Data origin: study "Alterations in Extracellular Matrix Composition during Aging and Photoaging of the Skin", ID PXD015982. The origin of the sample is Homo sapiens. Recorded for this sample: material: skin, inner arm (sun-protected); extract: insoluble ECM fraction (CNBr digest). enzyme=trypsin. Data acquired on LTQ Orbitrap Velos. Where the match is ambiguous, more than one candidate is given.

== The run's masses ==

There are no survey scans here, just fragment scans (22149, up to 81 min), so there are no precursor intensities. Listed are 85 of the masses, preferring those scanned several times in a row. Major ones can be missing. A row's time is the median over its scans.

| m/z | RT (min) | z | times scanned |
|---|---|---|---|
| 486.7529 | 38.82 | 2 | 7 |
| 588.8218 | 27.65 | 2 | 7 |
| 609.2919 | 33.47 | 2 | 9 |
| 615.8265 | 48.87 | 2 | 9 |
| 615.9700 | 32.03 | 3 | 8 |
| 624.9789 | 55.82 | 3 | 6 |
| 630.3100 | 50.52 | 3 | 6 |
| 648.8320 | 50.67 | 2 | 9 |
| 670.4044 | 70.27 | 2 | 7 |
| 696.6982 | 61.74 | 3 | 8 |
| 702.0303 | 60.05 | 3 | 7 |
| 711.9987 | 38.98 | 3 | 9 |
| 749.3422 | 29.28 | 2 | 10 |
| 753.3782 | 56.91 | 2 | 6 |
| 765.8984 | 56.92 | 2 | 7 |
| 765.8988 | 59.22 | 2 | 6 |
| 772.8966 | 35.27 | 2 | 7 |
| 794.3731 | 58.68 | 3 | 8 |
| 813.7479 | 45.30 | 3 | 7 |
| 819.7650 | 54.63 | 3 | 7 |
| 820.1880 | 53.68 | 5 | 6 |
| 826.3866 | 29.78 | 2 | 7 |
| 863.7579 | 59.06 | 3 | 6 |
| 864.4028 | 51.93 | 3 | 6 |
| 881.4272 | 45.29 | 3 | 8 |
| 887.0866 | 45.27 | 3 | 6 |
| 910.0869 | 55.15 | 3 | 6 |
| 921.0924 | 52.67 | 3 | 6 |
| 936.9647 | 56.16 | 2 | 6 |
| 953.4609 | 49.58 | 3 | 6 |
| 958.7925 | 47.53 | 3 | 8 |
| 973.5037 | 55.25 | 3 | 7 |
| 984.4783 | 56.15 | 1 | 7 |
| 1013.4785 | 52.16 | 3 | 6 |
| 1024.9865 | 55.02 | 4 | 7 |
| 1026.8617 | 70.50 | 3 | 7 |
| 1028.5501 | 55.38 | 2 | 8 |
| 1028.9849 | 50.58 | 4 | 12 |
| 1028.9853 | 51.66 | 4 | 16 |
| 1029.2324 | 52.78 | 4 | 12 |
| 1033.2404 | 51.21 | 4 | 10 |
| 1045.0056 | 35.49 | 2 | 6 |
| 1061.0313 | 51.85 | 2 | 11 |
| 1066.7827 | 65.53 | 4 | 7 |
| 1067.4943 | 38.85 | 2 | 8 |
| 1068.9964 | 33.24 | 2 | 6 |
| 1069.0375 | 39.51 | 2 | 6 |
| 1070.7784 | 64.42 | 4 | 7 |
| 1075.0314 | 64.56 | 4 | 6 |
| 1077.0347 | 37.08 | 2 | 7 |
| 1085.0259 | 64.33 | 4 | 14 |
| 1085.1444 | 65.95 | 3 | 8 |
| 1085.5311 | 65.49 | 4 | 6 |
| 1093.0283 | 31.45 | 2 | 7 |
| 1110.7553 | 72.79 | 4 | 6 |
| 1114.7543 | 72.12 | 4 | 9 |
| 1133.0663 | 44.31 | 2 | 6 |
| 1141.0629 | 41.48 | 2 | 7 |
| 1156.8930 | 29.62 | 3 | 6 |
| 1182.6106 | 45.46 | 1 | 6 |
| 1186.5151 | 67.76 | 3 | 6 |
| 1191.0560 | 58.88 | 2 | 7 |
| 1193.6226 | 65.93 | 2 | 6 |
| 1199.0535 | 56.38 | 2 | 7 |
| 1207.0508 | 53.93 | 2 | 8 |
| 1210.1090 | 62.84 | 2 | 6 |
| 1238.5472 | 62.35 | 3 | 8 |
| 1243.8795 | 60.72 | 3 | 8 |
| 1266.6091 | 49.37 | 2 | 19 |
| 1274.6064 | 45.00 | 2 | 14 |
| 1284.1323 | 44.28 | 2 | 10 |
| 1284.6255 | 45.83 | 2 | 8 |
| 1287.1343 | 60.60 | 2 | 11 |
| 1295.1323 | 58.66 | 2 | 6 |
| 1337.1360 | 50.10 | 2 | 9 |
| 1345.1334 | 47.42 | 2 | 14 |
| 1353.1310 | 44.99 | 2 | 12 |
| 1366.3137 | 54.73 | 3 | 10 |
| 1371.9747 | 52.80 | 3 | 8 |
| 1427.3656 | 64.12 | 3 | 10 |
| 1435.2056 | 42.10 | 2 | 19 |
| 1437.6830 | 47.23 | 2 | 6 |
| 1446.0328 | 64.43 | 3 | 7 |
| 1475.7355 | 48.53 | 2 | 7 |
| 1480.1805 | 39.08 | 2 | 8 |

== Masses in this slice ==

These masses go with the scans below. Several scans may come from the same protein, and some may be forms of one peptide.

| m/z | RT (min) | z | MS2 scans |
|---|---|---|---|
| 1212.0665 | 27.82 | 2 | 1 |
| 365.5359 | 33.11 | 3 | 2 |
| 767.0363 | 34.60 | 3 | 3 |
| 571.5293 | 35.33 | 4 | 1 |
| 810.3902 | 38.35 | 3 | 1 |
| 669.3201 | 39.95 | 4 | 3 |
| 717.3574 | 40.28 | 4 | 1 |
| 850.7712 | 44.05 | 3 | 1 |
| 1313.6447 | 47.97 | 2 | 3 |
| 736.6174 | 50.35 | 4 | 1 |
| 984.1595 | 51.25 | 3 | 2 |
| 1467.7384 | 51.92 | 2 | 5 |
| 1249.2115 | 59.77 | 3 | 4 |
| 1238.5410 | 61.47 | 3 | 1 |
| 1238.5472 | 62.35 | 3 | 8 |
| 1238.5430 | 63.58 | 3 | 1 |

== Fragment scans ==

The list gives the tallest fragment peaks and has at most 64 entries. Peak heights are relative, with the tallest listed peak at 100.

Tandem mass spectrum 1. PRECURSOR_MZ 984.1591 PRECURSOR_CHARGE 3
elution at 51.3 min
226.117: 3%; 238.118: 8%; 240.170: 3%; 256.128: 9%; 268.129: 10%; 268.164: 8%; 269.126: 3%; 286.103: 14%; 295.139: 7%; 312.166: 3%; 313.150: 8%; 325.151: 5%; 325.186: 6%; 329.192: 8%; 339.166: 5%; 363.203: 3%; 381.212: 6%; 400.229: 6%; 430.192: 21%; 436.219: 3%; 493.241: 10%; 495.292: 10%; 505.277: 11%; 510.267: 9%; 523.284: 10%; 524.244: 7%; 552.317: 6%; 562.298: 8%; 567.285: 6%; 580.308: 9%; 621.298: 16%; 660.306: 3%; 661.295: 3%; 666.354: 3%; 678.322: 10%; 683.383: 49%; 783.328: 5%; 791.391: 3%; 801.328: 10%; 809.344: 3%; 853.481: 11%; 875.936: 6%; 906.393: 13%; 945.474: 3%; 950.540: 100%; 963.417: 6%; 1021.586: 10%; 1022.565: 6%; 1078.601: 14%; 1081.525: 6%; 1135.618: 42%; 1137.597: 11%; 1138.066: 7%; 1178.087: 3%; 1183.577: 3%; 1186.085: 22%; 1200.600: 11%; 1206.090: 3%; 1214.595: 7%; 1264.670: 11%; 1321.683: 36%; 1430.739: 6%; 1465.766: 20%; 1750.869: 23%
Peptide call: no confident match

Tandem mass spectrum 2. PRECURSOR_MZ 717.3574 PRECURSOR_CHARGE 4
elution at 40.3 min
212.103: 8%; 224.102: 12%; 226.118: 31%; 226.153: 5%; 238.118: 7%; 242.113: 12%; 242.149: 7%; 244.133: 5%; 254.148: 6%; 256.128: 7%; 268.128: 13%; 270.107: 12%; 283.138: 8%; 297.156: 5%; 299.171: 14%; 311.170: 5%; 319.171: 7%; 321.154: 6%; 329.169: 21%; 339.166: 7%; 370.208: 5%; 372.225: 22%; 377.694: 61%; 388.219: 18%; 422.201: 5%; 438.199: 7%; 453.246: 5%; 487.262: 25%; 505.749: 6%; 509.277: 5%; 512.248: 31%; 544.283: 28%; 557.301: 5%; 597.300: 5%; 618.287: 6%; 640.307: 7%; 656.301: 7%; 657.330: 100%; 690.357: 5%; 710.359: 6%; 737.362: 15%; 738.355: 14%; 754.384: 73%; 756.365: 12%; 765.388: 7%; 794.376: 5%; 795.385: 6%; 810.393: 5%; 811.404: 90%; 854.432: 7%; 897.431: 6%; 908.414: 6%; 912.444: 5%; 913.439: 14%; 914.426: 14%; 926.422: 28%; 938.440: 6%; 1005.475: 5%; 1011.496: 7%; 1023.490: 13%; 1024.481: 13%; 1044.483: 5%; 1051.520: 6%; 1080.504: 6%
Peptide call: GDAGAPGERGPPGLAGAP[+15.9949]GLRGGAGPP[+15.9949]GPEGGK [10%]; or GDAGAP[+15.9949]GERGPPGLAGAPGLRGGAGPP[+15.9949]GPEGGK [10%]; or GDAGAPGERGPP[+15.9949]GLAGAPGLRGGAGPP[+15.9949]GPEGGK [10%]
The fragments leave the site open.
Annotation, taking the likeliest candidate: y7 at 657.330; y9 at 811.404; y8 at 754.384; y8^2 at 377.694; y6 at 544.283; y5 at 487.262; y7^2 at 329.169; y8-NH3 at 737.362; y7-NH3 at 640.307; y5^2 at 244.133; y9-NH3 at 794.376

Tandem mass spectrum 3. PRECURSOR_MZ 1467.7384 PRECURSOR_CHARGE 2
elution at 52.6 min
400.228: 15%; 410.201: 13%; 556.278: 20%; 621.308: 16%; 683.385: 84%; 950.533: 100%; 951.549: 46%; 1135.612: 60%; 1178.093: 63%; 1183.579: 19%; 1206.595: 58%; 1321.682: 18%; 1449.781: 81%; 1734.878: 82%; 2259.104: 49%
Peptide call: GPTGPIGPP[+15.9949]GPAGQP[+15.9949]GDKGEGGAPGLP[+15.9949]GIAGPR [35%]
Annotation: y10 at 950.533; y7 at 683.385; y19 at 1734.878; y16 at 1449.781; y26^2 at 1178.093; y13 at 1135.612; y27^2 at 1206.595; b14-NH3 at 1183.579; y15 at 1321.682; y4 at 400.228; b5 at 410.201

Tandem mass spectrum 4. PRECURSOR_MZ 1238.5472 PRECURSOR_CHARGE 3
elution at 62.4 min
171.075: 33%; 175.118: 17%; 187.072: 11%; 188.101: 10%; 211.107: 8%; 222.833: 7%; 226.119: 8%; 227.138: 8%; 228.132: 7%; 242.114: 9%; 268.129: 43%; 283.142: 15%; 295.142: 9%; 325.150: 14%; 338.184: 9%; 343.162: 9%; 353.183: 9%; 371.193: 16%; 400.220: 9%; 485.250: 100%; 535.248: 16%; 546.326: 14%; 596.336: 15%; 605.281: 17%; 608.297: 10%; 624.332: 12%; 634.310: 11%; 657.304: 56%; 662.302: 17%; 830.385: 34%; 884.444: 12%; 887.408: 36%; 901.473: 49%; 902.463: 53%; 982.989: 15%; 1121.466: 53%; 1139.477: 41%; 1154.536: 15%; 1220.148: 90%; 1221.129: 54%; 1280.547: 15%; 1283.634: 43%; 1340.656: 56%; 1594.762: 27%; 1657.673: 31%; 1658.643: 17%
Peptide call: GPQGHQGPAGPP[+15.9949]GP[+15.9949]P[+15.9949]GPPGPPGVSGGGYDFGYDGDFYR [10%]; or GPQGHQGPAGP[+15.9949]PGPP[+15.9949]GPP[+15.9949]GPPGVSGGGYDFGYDGDFYR [10%]; or GPQGHQGPAGP[+15.9949]PGPP[+15.9949]GPPGPP[+15.9949]GVSGGGYDFGYDGDFYR [10%]
The fragments leave the site open.
Annotation, taking the likeliest candidate: y3 at 485.250; y5 at 657.304; y9-H2O at 1121.466; GPP[+15.9949] internal at 268.129; y9 at 1139.477; b10 at 887.408; b9 at 830.385; P[+15.9949]G internal at 171.075; y15-H2O at 1657.673; b7 at 662.302; y15-NH3 at 1658.643; y1 at 175.118; b6 at 605.281; P[+15.9949]P[+15.9949]GPPG internal at 535.248; b3 at 283.142; y25^2 at 1280.547; b13 at 1154.536; GPP[+15.9949]G internal at 325.150; a7 at 634.310; y2 at 338.184; PP[+15.9949] internal at 211.107; PQ internal at 226.119

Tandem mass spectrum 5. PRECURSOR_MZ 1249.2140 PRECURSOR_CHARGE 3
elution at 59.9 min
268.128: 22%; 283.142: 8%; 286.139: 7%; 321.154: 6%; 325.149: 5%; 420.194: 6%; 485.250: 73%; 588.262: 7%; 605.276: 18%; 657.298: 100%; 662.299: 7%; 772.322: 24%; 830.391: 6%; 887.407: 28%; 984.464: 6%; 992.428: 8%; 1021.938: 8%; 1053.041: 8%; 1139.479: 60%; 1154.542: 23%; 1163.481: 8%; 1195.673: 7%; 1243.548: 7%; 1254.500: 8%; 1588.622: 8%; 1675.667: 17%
Peptide call: GPQGHQGPAGPP[+15.9949]GPP[+15.9949]GP[+15.9949]P[+15.9949]GPP[+15.9949]GVSGGGYDFGYDGDFYR [15%]; or GPQGHQGPAGPP[+15.9949]GP[+15.9949]P[+15.9949]GPP[+15.9949]GPP[+15.9949]GVSGGGYDFGYDGDFYR [15%]
The fragments leave the site open.
Annotation, taking the likeliest candidate: y5 at 657.298; y3 at 485.250; y9 at 1139.479; b10 at 887.407; y6 at 772.322; b13 at 1154.542; GPP[+15.9949] internal at 268.128; b6 at 605.276; y15 at 1675.667; y14 at 1588.622; b3 at 283.142; y10 at 1254.500; b7 at 662.299; parent-NH3^3 at 1243.548; b6-NH3 at 588.262; y2-NH3 at 321.154; b9 at 830.391; b11 at 984.464; GPP[+15.9949]G internal at 325.149

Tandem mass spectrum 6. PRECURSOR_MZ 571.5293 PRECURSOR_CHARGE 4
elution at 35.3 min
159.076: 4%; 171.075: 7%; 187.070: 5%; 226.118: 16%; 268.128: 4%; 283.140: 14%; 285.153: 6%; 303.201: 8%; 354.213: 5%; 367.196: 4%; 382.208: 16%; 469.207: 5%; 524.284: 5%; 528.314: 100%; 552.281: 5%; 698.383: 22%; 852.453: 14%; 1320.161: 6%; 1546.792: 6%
Peptide call: GEGGPP[+15.9949]GVAGPP[+15.9949]GGSGPAGPP[+15.9949]GPQGVK [25%]
Annotation: y5 at 528.314; y7 at 698.383; PQ internal at 226.118; PQGV internal at 382.208; GPQ internal at 283.140; y9 at 852.453; y3 at 303.201; P[+15.9949]G internal at 171.075; QGV internal at 285.153; b2 at 187.070; PP[+15.9949]GV internal at 367.196; GPP[+15.9949] internal at 268.128; a2 at 159.076

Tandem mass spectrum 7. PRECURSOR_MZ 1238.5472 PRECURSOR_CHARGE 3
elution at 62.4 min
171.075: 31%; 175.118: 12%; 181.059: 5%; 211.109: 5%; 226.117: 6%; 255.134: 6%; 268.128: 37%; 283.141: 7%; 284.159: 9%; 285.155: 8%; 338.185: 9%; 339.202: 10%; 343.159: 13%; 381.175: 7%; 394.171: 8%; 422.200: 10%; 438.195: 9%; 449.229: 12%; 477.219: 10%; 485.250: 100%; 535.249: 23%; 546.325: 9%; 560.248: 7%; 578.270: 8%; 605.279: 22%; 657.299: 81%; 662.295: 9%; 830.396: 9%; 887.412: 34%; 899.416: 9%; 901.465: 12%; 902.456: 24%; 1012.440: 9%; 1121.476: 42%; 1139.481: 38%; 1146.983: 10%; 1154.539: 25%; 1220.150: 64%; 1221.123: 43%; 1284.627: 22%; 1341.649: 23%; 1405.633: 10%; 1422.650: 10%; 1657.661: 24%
Peptide call: GPQGHQGPAGP[+15.9949]PGPP[+15.9949]GPP[+15.9949]GPPGVSGGGYDFGYDGDFYR [15%]; or GPQGHQGPAGPP[+15.9949]GPPGP[+15.9949]P[+15.9949]GPPGVSGGGYDFGYDGDFYR [10%]; or GPQGHQGPAGP[+15.9949]PGPPGPP[+15.9949]GPP[+15.9949]GVSGGGYDFGYDGDFYR [10%]
The fragments leave the site open.
Annotation, taking the likeliest candidate: y3 at 485.250; y5 at 657.299; y9-H2O at 1121.476; y9 at 1139.481; GP[+15.9949]P internal at 268.128; b10 at 887.412; GP[+15.9949] internal at 171.075; b13 at 1154.539; y15-H2O at 1657.661; P[+15.9949]PGPP[+15.9949]G internal at 535.249; b6 at 605.279; y1 at 175.118; a5 at 449.229; PGPP[+15.9949]G internal at 422.200; y22^2 at 1146.983; b5 at 477.219; y2 at 338.185; b7 at 662.295; b9 at 830.396; b3 at 283.141; P[+15.9949]GPP[+15.9949] internal at 381.175; PQ internal at 226.117; P[+15.9949]P internal at 211.109

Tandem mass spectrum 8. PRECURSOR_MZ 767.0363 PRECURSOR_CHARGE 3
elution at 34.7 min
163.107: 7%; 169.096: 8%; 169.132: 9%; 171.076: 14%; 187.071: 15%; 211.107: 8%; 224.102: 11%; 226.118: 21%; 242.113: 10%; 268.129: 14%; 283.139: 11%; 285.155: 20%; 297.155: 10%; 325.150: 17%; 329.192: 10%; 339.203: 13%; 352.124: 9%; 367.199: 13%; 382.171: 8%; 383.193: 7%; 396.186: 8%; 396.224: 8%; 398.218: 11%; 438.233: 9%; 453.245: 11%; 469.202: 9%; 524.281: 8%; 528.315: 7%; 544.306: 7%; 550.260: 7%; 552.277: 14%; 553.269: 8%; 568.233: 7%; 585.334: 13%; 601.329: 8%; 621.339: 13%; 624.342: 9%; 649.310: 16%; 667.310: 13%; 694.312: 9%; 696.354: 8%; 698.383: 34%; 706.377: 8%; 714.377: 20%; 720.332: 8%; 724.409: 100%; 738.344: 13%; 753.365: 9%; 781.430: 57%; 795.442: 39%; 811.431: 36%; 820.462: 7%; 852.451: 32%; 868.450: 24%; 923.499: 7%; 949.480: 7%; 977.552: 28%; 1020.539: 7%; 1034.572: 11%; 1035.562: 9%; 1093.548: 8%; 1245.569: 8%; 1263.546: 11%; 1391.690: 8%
Peptide call: GEGGPP[+15.9949]GVAGP[+15.9949]P[+15.9949]GGSGPAGPP[+15.9949]GPQGVK [60%]
Annotation: y8 at 795.442; y7 at 698.383; y9 at 852.451; GPA internal at 226.118; QGV internal at 285.155; GGPP[+15.9949] internal at 325.150; b2 at 187.071; P[+15.9949]GPQGV internal at 552.277; GPP[+15.9949] internal at 268.129; b9 at 738.344; y6 at 585.334; PP[+15.9949]GV internal at 367.199; b8 at 667.310; GPQ internal at 283.139; y8^2 at 398.218; AGP[+15.9949] internal at 242.113; PP[+15.9949]GVA internal at 438.233; P[+15.9949]GGSGP internal at 469.202; P[+15.9949]GPQ internal at 396.186; b9-H2O at 720.332; y16^2 at 696.354; y16 at 1391.690; PP[+15.9949]GPQG internal at 550.260; y10 at 923.499; y5 at 528.315; b7 at 568.233; y11 at 1020.539

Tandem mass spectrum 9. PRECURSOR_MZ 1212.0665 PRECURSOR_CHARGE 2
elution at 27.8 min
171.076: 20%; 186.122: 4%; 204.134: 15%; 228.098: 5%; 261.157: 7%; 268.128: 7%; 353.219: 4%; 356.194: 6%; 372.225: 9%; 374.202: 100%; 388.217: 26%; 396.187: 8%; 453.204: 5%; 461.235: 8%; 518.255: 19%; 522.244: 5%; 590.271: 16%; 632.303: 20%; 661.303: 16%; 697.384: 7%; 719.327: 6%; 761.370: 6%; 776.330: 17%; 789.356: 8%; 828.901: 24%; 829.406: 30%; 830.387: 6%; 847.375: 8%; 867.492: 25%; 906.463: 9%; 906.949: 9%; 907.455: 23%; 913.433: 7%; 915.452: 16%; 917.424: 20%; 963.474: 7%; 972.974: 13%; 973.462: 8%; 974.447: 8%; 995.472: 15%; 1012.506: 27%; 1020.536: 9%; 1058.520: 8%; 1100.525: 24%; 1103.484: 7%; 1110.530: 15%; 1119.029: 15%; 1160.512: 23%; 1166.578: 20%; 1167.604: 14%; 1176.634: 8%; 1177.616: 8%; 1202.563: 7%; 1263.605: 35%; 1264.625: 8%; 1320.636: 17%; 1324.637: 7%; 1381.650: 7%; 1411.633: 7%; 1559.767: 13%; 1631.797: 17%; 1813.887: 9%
Peptide call: GEP[+15.9949]GPQGHAGAQGPPGPP[+15.9949]GINGSP[+15.9949]GGK [65%]
Annotation: y4 at 374.202; y11 at 1012.506; b13 at 1160.512; P[+15.9949]G internal at 171.076; y7 at 632.303; y13 at 1166.578; y6 at 518.255; b8 at 776.330; y10 at 915.452; P[+15.9949]GPQGH internal at 590.271; y11-NH3 at 995.472; y25^2 at 1119.029; y25-NH3^2 at 1110.530; y2 at 204.134; y5 at 461.235; P[+15.9949]GPQ internal at 396.187; b9 at 847.375; P[+15.9949]GP internal at 268.128; b16 at 1411.633; y3 at 261.157; b12 at 1103.484; y4-H2O at 356.194; P[+15.9949]GG internal at 228.098; y2-H2O at 186.122

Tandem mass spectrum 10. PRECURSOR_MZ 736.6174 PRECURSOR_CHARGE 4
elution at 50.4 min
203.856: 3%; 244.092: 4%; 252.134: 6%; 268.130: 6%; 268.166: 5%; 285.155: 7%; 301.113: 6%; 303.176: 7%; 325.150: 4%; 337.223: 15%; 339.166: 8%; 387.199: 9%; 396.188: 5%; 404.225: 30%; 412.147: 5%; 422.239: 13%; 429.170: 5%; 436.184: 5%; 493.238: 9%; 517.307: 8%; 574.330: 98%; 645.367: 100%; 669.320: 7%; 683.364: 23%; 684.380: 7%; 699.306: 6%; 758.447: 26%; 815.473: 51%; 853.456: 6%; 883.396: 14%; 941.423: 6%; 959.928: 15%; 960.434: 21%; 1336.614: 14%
Peptide call: GDAGQP[+15.9949]GEKGSP[+15.9949]GAQGPP[+15.9949]GAPGPLGIAGITGAR [10%]; or GDAGQP[+15.9949]GEKGSP[+15.9949]GAQGPPGAP[+15.9949]GPLGIAGITGAR [10%]; or GDAGQP[+15.9949]GEKGSPGAQGPP[+15.9949]GAP[+15.9949]GPLGIAGITGAR [10%]; or GDAGQPGEKGSP[+15.9949]GAQGPP[+15.9949]GAP[+15.9949]GPLGIAGITGAR [10%]
The fragments leave the site open.
Annotation, taking the likeliest candidate: y7 at 645.367; y6 at 574.330; y9 at 815.473; y4 at 404.225; y8 at 758.447; b22^2+i at 960.434; b22^2 at 959.928; PGPLG internal at 422.239; PP[+15.9949]GAPG internal at 493.238; y4-NH3 at 387.199; y5 at 517.307; PP[+15.9949]GA internal at 339.166; y3 at 303.176; PGP internal at 252.134; b4 at 301.113; GPP[+15.9949] internal at 268.130; b5 at 429.170; GPL internal at 268.166; QGPP[+15.9949] internal at 396.188; b5-NH3 at 412.147; b3 at 244.092; GPP[+15.9949]G internal at 325.150

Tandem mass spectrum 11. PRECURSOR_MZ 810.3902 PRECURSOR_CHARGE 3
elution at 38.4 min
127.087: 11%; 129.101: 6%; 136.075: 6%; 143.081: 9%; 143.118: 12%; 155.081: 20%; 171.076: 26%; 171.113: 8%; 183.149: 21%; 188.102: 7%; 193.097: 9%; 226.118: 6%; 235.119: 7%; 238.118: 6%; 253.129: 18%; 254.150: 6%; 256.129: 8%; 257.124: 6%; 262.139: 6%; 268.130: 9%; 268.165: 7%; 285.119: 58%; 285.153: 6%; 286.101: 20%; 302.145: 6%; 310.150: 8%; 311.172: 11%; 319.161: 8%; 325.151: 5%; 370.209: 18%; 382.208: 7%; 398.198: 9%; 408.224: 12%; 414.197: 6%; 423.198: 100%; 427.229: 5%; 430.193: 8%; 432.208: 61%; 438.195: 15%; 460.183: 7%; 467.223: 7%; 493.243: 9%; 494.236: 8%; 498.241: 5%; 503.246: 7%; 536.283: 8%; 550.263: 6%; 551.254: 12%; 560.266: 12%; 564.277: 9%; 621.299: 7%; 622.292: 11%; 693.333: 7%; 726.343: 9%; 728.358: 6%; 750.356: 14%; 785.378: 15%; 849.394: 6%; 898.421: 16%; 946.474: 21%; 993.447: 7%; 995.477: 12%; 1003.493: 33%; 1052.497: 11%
Peptide call: unassigned

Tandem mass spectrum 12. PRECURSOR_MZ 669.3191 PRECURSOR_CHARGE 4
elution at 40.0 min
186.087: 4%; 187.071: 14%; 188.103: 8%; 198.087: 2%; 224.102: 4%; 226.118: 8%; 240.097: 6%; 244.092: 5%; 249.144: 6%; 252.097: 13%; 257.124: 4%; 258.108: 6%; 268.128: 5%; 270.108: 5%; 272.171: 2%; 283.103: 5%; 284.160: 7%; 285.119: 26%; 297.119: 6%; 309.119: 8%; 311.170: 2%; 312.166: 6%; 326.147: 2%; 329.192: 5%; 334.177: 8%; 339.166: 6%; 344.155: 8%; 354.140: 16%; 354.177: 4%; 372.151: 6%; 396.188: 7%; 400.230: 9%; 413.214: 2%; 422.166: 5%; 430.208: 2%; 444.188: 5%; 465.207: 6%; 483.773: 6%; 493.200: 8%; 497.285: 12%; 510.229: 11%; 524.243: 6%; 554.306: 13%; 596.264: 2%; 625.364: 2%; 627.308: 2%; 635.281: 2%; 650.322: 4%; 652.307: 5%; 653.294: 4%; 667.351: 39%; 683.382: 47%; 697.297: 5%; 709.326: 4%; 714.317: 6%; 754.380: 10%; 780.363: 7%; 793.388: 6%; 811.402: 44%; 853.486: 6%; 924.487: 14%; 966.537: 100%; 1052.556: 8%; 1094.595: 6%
Peptide call: GFPGNP[+15.9949]GAP[+15.9949]GSP[+15.9949]GPAGQQGAIGSP[+15.9949]GPAGPR [15%]; or GFP[+15.9949]GNPGAP[+15.9949]GSP[+15.9949]GPAGQQGAIGSP[+15.9949]GPAGPR [15%]
The fragments leave the site open.
Annotation, taking the likeliest candidate: y9 at 811.402; y7 at 667.351; GNP[+15.9949] internal at 285.119; y10 at 924.487; y6 at 554.306; y5 at 497.285; PGNP[+15.9949]GA internal at 510.229; y8 at 754.380; y4 at 400.230; y7^2 at 334.177; y12 at 1052.556; GPA internal at 226.118; P[+15.9949]GPAG internal at 396.188; P[+15.9949]GS internal at 258.108; y9-H2O at 793.388; P[+15.9949]GPA internal at 339.166; y5^2 at 249.144; P[+15.9949]GPAGQ internal at 524.243; P[+15.9949]GS-H2O internal at 240.097; y3-NH3 at 312.166; b8 at 714.317; b8-NH3 at 697.297; y3 at 329.192; P[+15.9949]GP internal at 268.128; y7-NH3 at 650.322; AGQ internal at 257.124; PAGQ internal at 354.177; y2 at 272.171

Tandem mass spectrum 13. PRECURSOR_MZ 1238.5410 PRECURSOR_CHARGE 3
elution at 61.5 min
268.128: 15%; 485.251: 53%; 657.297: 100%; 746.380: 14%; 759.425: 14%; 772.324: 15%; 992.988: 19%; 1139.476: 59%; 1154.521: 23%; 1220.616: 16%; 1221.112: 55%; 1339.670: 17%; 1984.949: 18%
Peptide call: GP[+15.9949]QGHQGPAGPPGPP[+15.9949]GPP[+15.9949]GPPGVSGGGYDFGYDGDFYR [10%]; or GP[+15.9949]QGHQGPAGPPGPP[+15.9949]GPPGPP[+15.9949]GVSGGGYDFGYDGDFYR [10%]; or GPQGHQGPAGPP[+15.9949]GP[+15.9949]P[+15.9949]GPPGPPGVSGGGYDFGYDGDFYR [10%]
The fragments leave the site open.
Annotation, taking the likeliest candidate: y5 at 657.297; y9 at 1139.476; y3 at 485.251; b13 at 1154.521; y6 at 772.324; GPP[+15.9949] internal at 268.128

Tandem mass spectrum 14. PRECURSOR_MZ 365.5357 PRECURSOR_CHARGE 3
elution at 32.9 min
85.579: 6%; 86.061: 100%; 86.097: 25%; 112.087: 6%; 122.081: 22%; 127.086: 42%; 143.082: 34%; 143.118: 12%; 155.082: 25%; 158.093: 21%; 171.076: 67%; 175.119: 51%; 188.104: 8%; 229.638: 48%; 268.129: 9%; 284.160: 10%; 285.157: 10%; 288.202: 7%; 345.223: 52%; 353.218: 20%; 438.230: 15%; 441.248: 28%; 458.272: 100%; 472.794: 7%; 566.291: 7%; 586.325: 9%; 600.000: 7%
Peptide call: GPP[+15.9949]GLAGAP[+15.9949]GLR [70%]
Annotation: y4 at 458.272; P[+15.9949]G internal at 171.076; y3 at 345.223; y1 at 175.119; y4^2 at 229.638; a2 at 127.086; P[+15.9949]G-CO internal at 143.082; y4-NH3 at 441.248; b2 at 155.082; imm L/I at 86.097; y1-NH3 at 158.093; b5 at 438.230; P[+15.9949]GL internal at 284.160; y6-NH3^2 at 285.157; y6 at 586.325; b3 at 268.129; b7 at 566.291; y2 at 288.202; imm R-NH3 at 112.087

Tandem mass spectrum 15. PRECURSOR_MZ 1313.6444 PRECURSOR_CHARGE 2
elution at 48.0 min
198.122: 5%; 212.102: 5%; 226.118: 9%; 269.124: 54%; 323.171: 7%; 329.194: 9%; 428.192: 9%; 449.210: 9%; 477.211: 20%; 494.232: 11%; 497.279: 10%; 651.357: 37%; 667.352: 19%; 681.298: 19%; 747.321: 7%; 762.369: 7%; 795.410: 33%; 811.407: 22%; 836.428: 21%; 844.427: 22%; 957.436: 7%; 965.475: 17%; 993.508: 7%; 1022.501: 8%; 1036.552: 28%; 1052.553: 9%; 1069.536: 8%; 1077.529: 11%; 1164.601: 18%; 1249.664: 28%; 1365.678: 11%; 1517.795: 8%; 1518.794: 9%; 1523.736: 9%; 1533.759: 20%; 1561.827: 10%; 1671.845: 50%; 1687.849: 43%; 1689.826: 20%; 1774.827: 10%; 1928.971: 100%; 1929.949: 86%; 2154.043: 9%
Peptide call: GFPGNPGAPGSP[+15.9949]GPAGQQGAIGSPGPAGPR [25%]; or GFPGNPGAP[+15.9949]GSPGPAGQQGAIGSPGPAGPR [10%]
The fragments leave the site open.
Annotation, taking the likeliest candidate: y22 at 1928.971; PGN internal at 269.124; y19 at 1687.849; y7 at 651.357; y9 at 795.410; y12 at 1036.552; y19^2 at 844.427; b8-NH3 at 681.298; y13 at 1164.601; PGNPGA internal at 494.232; y25^2 at 1077.529; y5 at 497.279; y17+i at 1518.794; y25 at 2154.043; y3 at 329.194; PGA internal at 226.118; y17 at 1517.795; PGAP internal at 323.171; NP internal at 212.102

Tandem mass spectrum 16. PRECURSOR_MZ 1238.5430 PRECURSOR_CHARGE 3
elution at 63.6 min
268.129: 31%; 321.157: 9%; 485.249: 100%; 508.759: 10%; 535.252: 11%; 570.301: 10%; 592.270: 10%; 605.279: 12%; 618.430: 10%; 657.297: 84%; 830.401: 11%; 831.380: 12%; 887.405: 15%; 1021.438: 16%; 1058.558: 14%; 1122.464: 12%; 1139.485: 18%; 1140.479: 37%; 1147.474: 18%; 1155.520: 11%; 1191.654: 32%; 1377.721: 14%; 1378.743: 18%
Peptide call: GPQGHQGPAGPP[+15.9949]GPP[+15.9949]GPPGP[+15.9949]PGVSGGGYDFGYDGDFYR [10%]; or GPQGHQGPAGP[+15.9949]P[+15.9949]GPPGPPGPP[+15.9949]GVSGGGYDFGYDGDFYR [10%]; or GPQGHQGPAGPP[+15.9949]GPPGPP[+15.9949]GP[+15.9949]PGVSGGGYDFGYDGDFYR [10%]
The fragments leave the site open.
Annotation, taking the likeliest candidate: y3 at 485.249; y5 at 657.297; GPP[+15.9949] internal at 268.129; y9 at 1139.485; y19^2 at 1021.438; b10 at 887.405; b6 at 605.279; y9-NH3 at 1122.464; PP[+15.9949]GPP[+15.9949]G internal at 535.252; b9 at 830.401; y2-NH3 at 321.157

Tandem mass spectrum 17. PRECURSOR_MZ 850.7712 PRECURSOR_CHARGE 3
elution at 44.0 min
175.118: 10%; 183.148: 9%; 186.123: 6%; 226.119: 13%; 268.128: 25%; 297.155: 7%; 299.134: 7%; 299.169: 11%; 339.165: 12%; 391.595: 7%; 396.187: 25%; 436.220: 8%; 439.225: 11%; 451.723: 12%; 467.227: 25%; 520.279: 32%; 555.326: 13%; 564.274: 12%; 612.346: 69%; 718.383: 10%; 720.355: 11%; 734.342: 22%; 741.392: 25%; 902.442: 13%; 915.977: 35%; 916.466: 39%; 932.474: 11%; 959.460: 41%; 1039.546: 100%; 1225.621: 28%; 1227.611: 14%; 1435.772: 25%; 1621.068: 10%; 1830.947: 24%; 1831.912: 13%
Peptide call: VGPP[+15.9949]GPAGAP[+15.9949]GPAGPLGEP[+15.9949]GKEGPP[+15.9949]GLR [30%]
Annotation: y10 at 1039.546; y6 at 612.346; y19^2 at 915.977; y10^2 at 520.279; y12 at 1225.621; y7 at 741.392; P[+15.9949]GPAG internal at 396.187; GPP[+15.9949] internal at 268.128; y14 at 1435.772; P[+15.9949]GPAGA internal at 467.227; y19 at 1830.947; GPA internal at 226.119; y5 at 555.326; P[+15.9949]GPA internal at 339.165; b9 at 720.355; P[+15.9949]GK internal at 299.169; y1 at 175.118; y14^2 at 718.383; PP[+15.9949]GPA internal at 436.220; PAGA internal at 297.155; GAP[+15.9949]G internal at 299.134; GK internal at 186.123

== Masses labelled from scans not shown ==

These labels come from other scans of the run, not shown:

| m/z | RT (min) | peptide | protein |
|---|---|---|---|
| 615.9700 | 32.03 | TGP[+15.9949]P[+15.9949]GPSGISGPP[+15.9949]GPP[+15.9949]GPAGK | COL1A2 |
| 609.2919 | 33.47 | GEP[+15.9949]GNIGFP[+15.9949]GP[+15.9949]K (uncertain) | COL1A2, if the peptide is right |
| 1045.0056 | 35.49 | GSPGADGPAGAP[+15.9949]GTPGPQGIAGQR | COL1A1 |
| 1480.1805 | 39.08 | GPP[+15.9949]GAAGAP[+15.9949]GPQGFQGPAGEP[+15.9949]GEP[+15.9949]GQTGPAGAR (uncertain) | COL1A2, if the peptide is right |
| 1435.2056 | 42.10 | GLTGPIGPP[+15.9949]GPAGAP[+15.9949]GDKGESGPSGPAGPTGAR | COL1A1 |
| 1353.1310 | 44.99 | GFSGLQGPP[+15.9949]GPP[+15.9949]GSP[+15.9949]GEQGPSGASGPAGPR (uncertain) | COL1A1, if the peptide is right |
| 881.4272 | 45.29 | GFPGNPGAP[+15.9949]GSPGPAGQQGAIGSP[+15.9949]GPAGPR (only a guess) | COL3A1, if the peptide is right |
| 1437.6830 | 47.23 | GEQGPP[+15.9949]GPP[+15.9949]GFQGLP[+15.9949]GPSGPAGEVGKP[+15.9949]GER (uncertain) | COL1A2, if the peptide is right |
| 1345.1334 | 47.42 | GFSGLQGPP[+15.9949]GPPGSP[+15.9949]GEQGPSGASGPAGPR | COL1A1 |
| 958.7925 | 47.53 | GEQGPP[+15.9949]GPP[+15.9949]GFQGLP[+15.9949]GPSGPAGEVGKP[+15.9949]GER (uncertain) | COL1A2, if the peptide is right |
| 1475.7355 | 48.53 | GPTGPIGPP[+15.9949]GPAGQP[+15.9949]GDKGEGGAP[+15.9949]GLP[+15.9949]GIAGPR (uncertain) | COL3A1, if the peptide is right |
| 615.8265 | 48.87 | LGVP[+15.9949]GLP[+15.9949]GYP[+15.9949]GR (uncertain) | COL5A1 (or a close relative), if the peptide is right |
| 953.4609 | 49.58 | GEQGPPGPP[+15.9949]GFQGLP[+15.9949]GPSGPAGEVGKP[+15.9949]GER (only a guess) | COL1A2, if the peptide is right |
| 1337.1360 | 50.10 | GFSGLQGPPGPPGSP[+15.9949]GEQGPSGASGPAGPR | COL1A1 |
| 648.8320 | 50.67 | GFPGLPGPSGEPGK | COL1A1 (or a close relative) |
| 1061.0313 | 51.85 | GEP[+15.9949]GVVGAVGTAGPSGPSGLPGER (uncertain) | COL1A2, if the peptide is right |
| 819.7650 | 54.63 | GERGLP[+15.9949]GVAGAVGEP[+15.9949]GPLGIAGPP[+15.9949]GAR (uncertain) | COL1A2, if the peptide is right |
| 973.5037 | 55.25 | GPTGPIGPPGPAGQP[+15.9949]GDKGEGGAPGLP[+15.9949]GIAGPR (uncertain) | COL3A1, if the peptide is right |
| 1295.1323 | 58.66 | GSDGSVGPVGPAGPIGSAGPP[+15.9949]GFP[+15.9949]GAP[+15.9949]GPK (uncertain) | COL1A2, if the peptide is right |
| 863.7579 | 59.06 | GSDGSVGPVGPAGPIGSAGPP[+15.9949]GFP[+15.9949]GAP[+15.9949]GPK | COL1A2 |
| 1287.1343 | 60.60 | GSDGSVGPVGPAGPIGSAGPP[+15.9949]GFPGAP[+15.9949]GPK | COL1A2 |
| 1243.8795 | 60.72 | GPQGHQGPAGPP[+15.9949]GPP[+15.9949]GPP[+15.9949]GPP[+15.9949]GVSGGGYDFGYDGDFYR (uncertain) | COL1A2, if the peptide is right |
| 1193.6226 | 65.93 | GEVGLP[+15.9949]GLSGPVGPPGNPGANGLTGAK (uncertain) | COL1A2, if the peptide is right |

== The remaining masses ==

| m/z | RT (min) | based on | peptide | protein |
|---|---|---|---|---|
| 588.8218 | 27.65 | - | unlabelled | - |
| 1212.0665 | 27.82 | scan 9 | GEP[+15.9949]GPQGHAGAQGPPGPP[+15.9949]GINGSP[+15.9949]GGK (uncertain) | COL3A1, if the peptide is right |
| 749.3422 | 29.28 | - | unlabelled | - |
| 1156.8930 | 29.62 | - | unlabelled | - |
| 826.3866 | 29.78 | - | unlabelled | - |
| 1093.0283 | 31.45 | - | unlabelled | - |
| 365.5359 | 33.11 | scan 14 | GPP[+15.9949]GLAGAP[+15.9949]GLR (uncertain) | COL3A1, if the peptide is right |
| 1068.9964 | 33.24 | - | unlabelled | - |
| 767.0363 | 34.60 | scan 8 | GEGGPP[+15.9949]GVAGP[+15.9949]P[+15.9949]GGSGPAGPP[+15.9949]GPQGVK (uncertain) | COL3A1, if the peptide is right |
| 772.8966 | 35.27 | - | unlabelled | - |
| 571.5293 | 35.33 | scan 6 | GEGGPP[+15.9949]GVAGPP[+15.9949]GGSGPAGPP[+15.9949]GPQGVK (only a guess) | COL3A1, if the peptide is right |
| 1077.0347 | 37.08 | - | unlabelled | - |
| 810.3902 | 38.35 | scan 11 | unlabelled | - |
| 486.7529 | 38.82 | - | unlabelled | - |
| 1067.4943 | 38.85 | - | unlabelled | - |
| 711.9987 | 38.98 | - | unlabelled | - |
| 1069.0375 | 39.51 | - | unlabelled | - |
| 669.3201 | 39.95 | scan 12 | GFPGNP[+15.9949]GAP[+15.9949]GSP[+15.9949]GPAGQQGAIGSP[+15.9949]GPAGPR (only a guess) | COL3A1, if the peptide is right |
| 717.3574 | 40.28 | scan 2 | GDAGAPGERGPPGLAGAP[+15.9949]GLRGGAGPP[+15.9949]GPEGGK (only a guess) | COL3A1, if the peptide is right |
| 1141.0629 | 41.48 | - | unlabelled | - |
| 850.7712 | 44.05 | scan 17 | VGPP[+15.9949]GPAGAP[+15.9949]GPAGPLGEP[+15.9949]GKEGPP[+15.9949]GLR (only a guess) | COL5A2, if the peptide is right |
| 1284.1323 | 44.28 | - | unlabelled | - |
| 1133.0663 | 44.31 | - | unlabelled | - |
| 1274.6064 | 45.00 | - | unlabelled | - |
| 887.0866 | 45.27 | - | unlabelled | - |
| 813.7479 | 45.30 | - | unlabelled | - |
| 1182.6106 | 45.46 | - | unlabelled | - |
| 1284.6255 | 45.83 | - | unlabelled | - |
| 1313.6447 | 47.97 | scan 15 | GFPGNPGAPGSP[+15.9949]GPAGQQGAIGSPGPAGPR (only a guess) | COL3A1, if the peptide is right |
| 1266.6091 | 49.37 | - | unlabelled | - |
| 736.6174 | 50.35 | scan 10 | GDAGQP[+15.9949]GEKGSP[+15.9949]GAQGPP[+15.9949]GAPGPLGIAGITGAR (only a guess) | COL3A1, if the peptide is right |
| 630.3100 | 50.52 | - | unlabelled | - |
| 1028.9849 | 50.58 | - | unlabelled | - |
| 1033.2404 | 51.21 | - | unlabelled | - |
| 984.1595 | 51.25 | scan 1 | unlabelled | - |
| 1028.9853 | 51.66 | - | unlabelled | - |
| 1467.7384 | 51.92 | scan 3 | GPTGPIGPP[+15.9949]GPAGQP[+15.9949]GDKGEGGAPGLP[+15.9949]GIAGPR (only a guess) | COL3A1, if the peptide is right |
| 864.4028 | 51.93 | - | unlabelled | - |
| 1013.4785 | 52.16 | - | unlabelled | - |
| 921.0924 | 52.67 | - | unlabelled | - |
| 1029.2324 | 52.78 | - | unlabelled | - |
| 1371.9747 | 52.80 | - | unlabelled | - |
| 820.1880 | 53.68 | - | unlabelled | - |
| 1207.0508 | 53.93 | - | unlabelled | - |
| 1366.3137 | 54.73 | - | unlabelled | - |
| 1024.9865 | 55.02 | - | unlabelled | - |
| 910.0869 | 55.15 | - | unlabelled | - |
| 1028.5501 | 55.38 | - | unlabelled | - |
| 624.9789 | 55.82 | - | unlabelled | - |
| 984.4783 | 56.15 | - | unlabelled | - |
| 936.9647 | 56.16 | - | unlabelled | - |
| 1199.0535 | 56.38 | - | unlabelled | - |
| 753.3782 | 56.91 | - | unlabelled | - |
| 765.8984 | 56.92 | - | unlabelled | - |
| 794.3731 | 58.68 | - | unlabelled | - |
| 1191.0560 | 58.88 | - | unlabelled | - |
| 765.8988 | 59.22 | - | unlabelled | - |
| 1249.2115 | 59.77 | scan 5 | GPQGHQGPAGPP[+15.9949]GPP[+15.9949]GP[+15.9949]P[+15.9949]GPP[+15.9949]GVSGGGYDFGYDGDFYR (only a guess) | COL1A2, if the peptide is right |
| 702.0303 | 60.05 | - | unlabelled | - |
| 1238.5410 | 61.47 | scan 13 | GP[+15.9949]QGHQGPAGPPGPP[+15.9949]GPP[+15.9949]GPPGVSGGGYDFGYDGDFYR (only a guess) | COL1A2, if the peptide is right |
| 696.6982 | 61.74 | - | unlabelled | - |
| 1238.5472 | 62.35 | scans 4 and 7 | GPQGHQGPAGP[+15.9949]PGPP[+15.9949]GPP[+15.9949]GPPGVSGGGYDFGYDGDFYR (only a guess) | COL1A2, if the peptide is right |
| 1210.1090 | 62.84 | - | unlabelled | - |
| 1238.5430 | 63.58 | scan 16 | GPQGHQGPAGPP[+15.9949]GPP[+15.9949]GPPGP[+15.9949]PGVSGGGYDFGYDGDFYR (only a guess) | COL1A2, if the peptide is right |
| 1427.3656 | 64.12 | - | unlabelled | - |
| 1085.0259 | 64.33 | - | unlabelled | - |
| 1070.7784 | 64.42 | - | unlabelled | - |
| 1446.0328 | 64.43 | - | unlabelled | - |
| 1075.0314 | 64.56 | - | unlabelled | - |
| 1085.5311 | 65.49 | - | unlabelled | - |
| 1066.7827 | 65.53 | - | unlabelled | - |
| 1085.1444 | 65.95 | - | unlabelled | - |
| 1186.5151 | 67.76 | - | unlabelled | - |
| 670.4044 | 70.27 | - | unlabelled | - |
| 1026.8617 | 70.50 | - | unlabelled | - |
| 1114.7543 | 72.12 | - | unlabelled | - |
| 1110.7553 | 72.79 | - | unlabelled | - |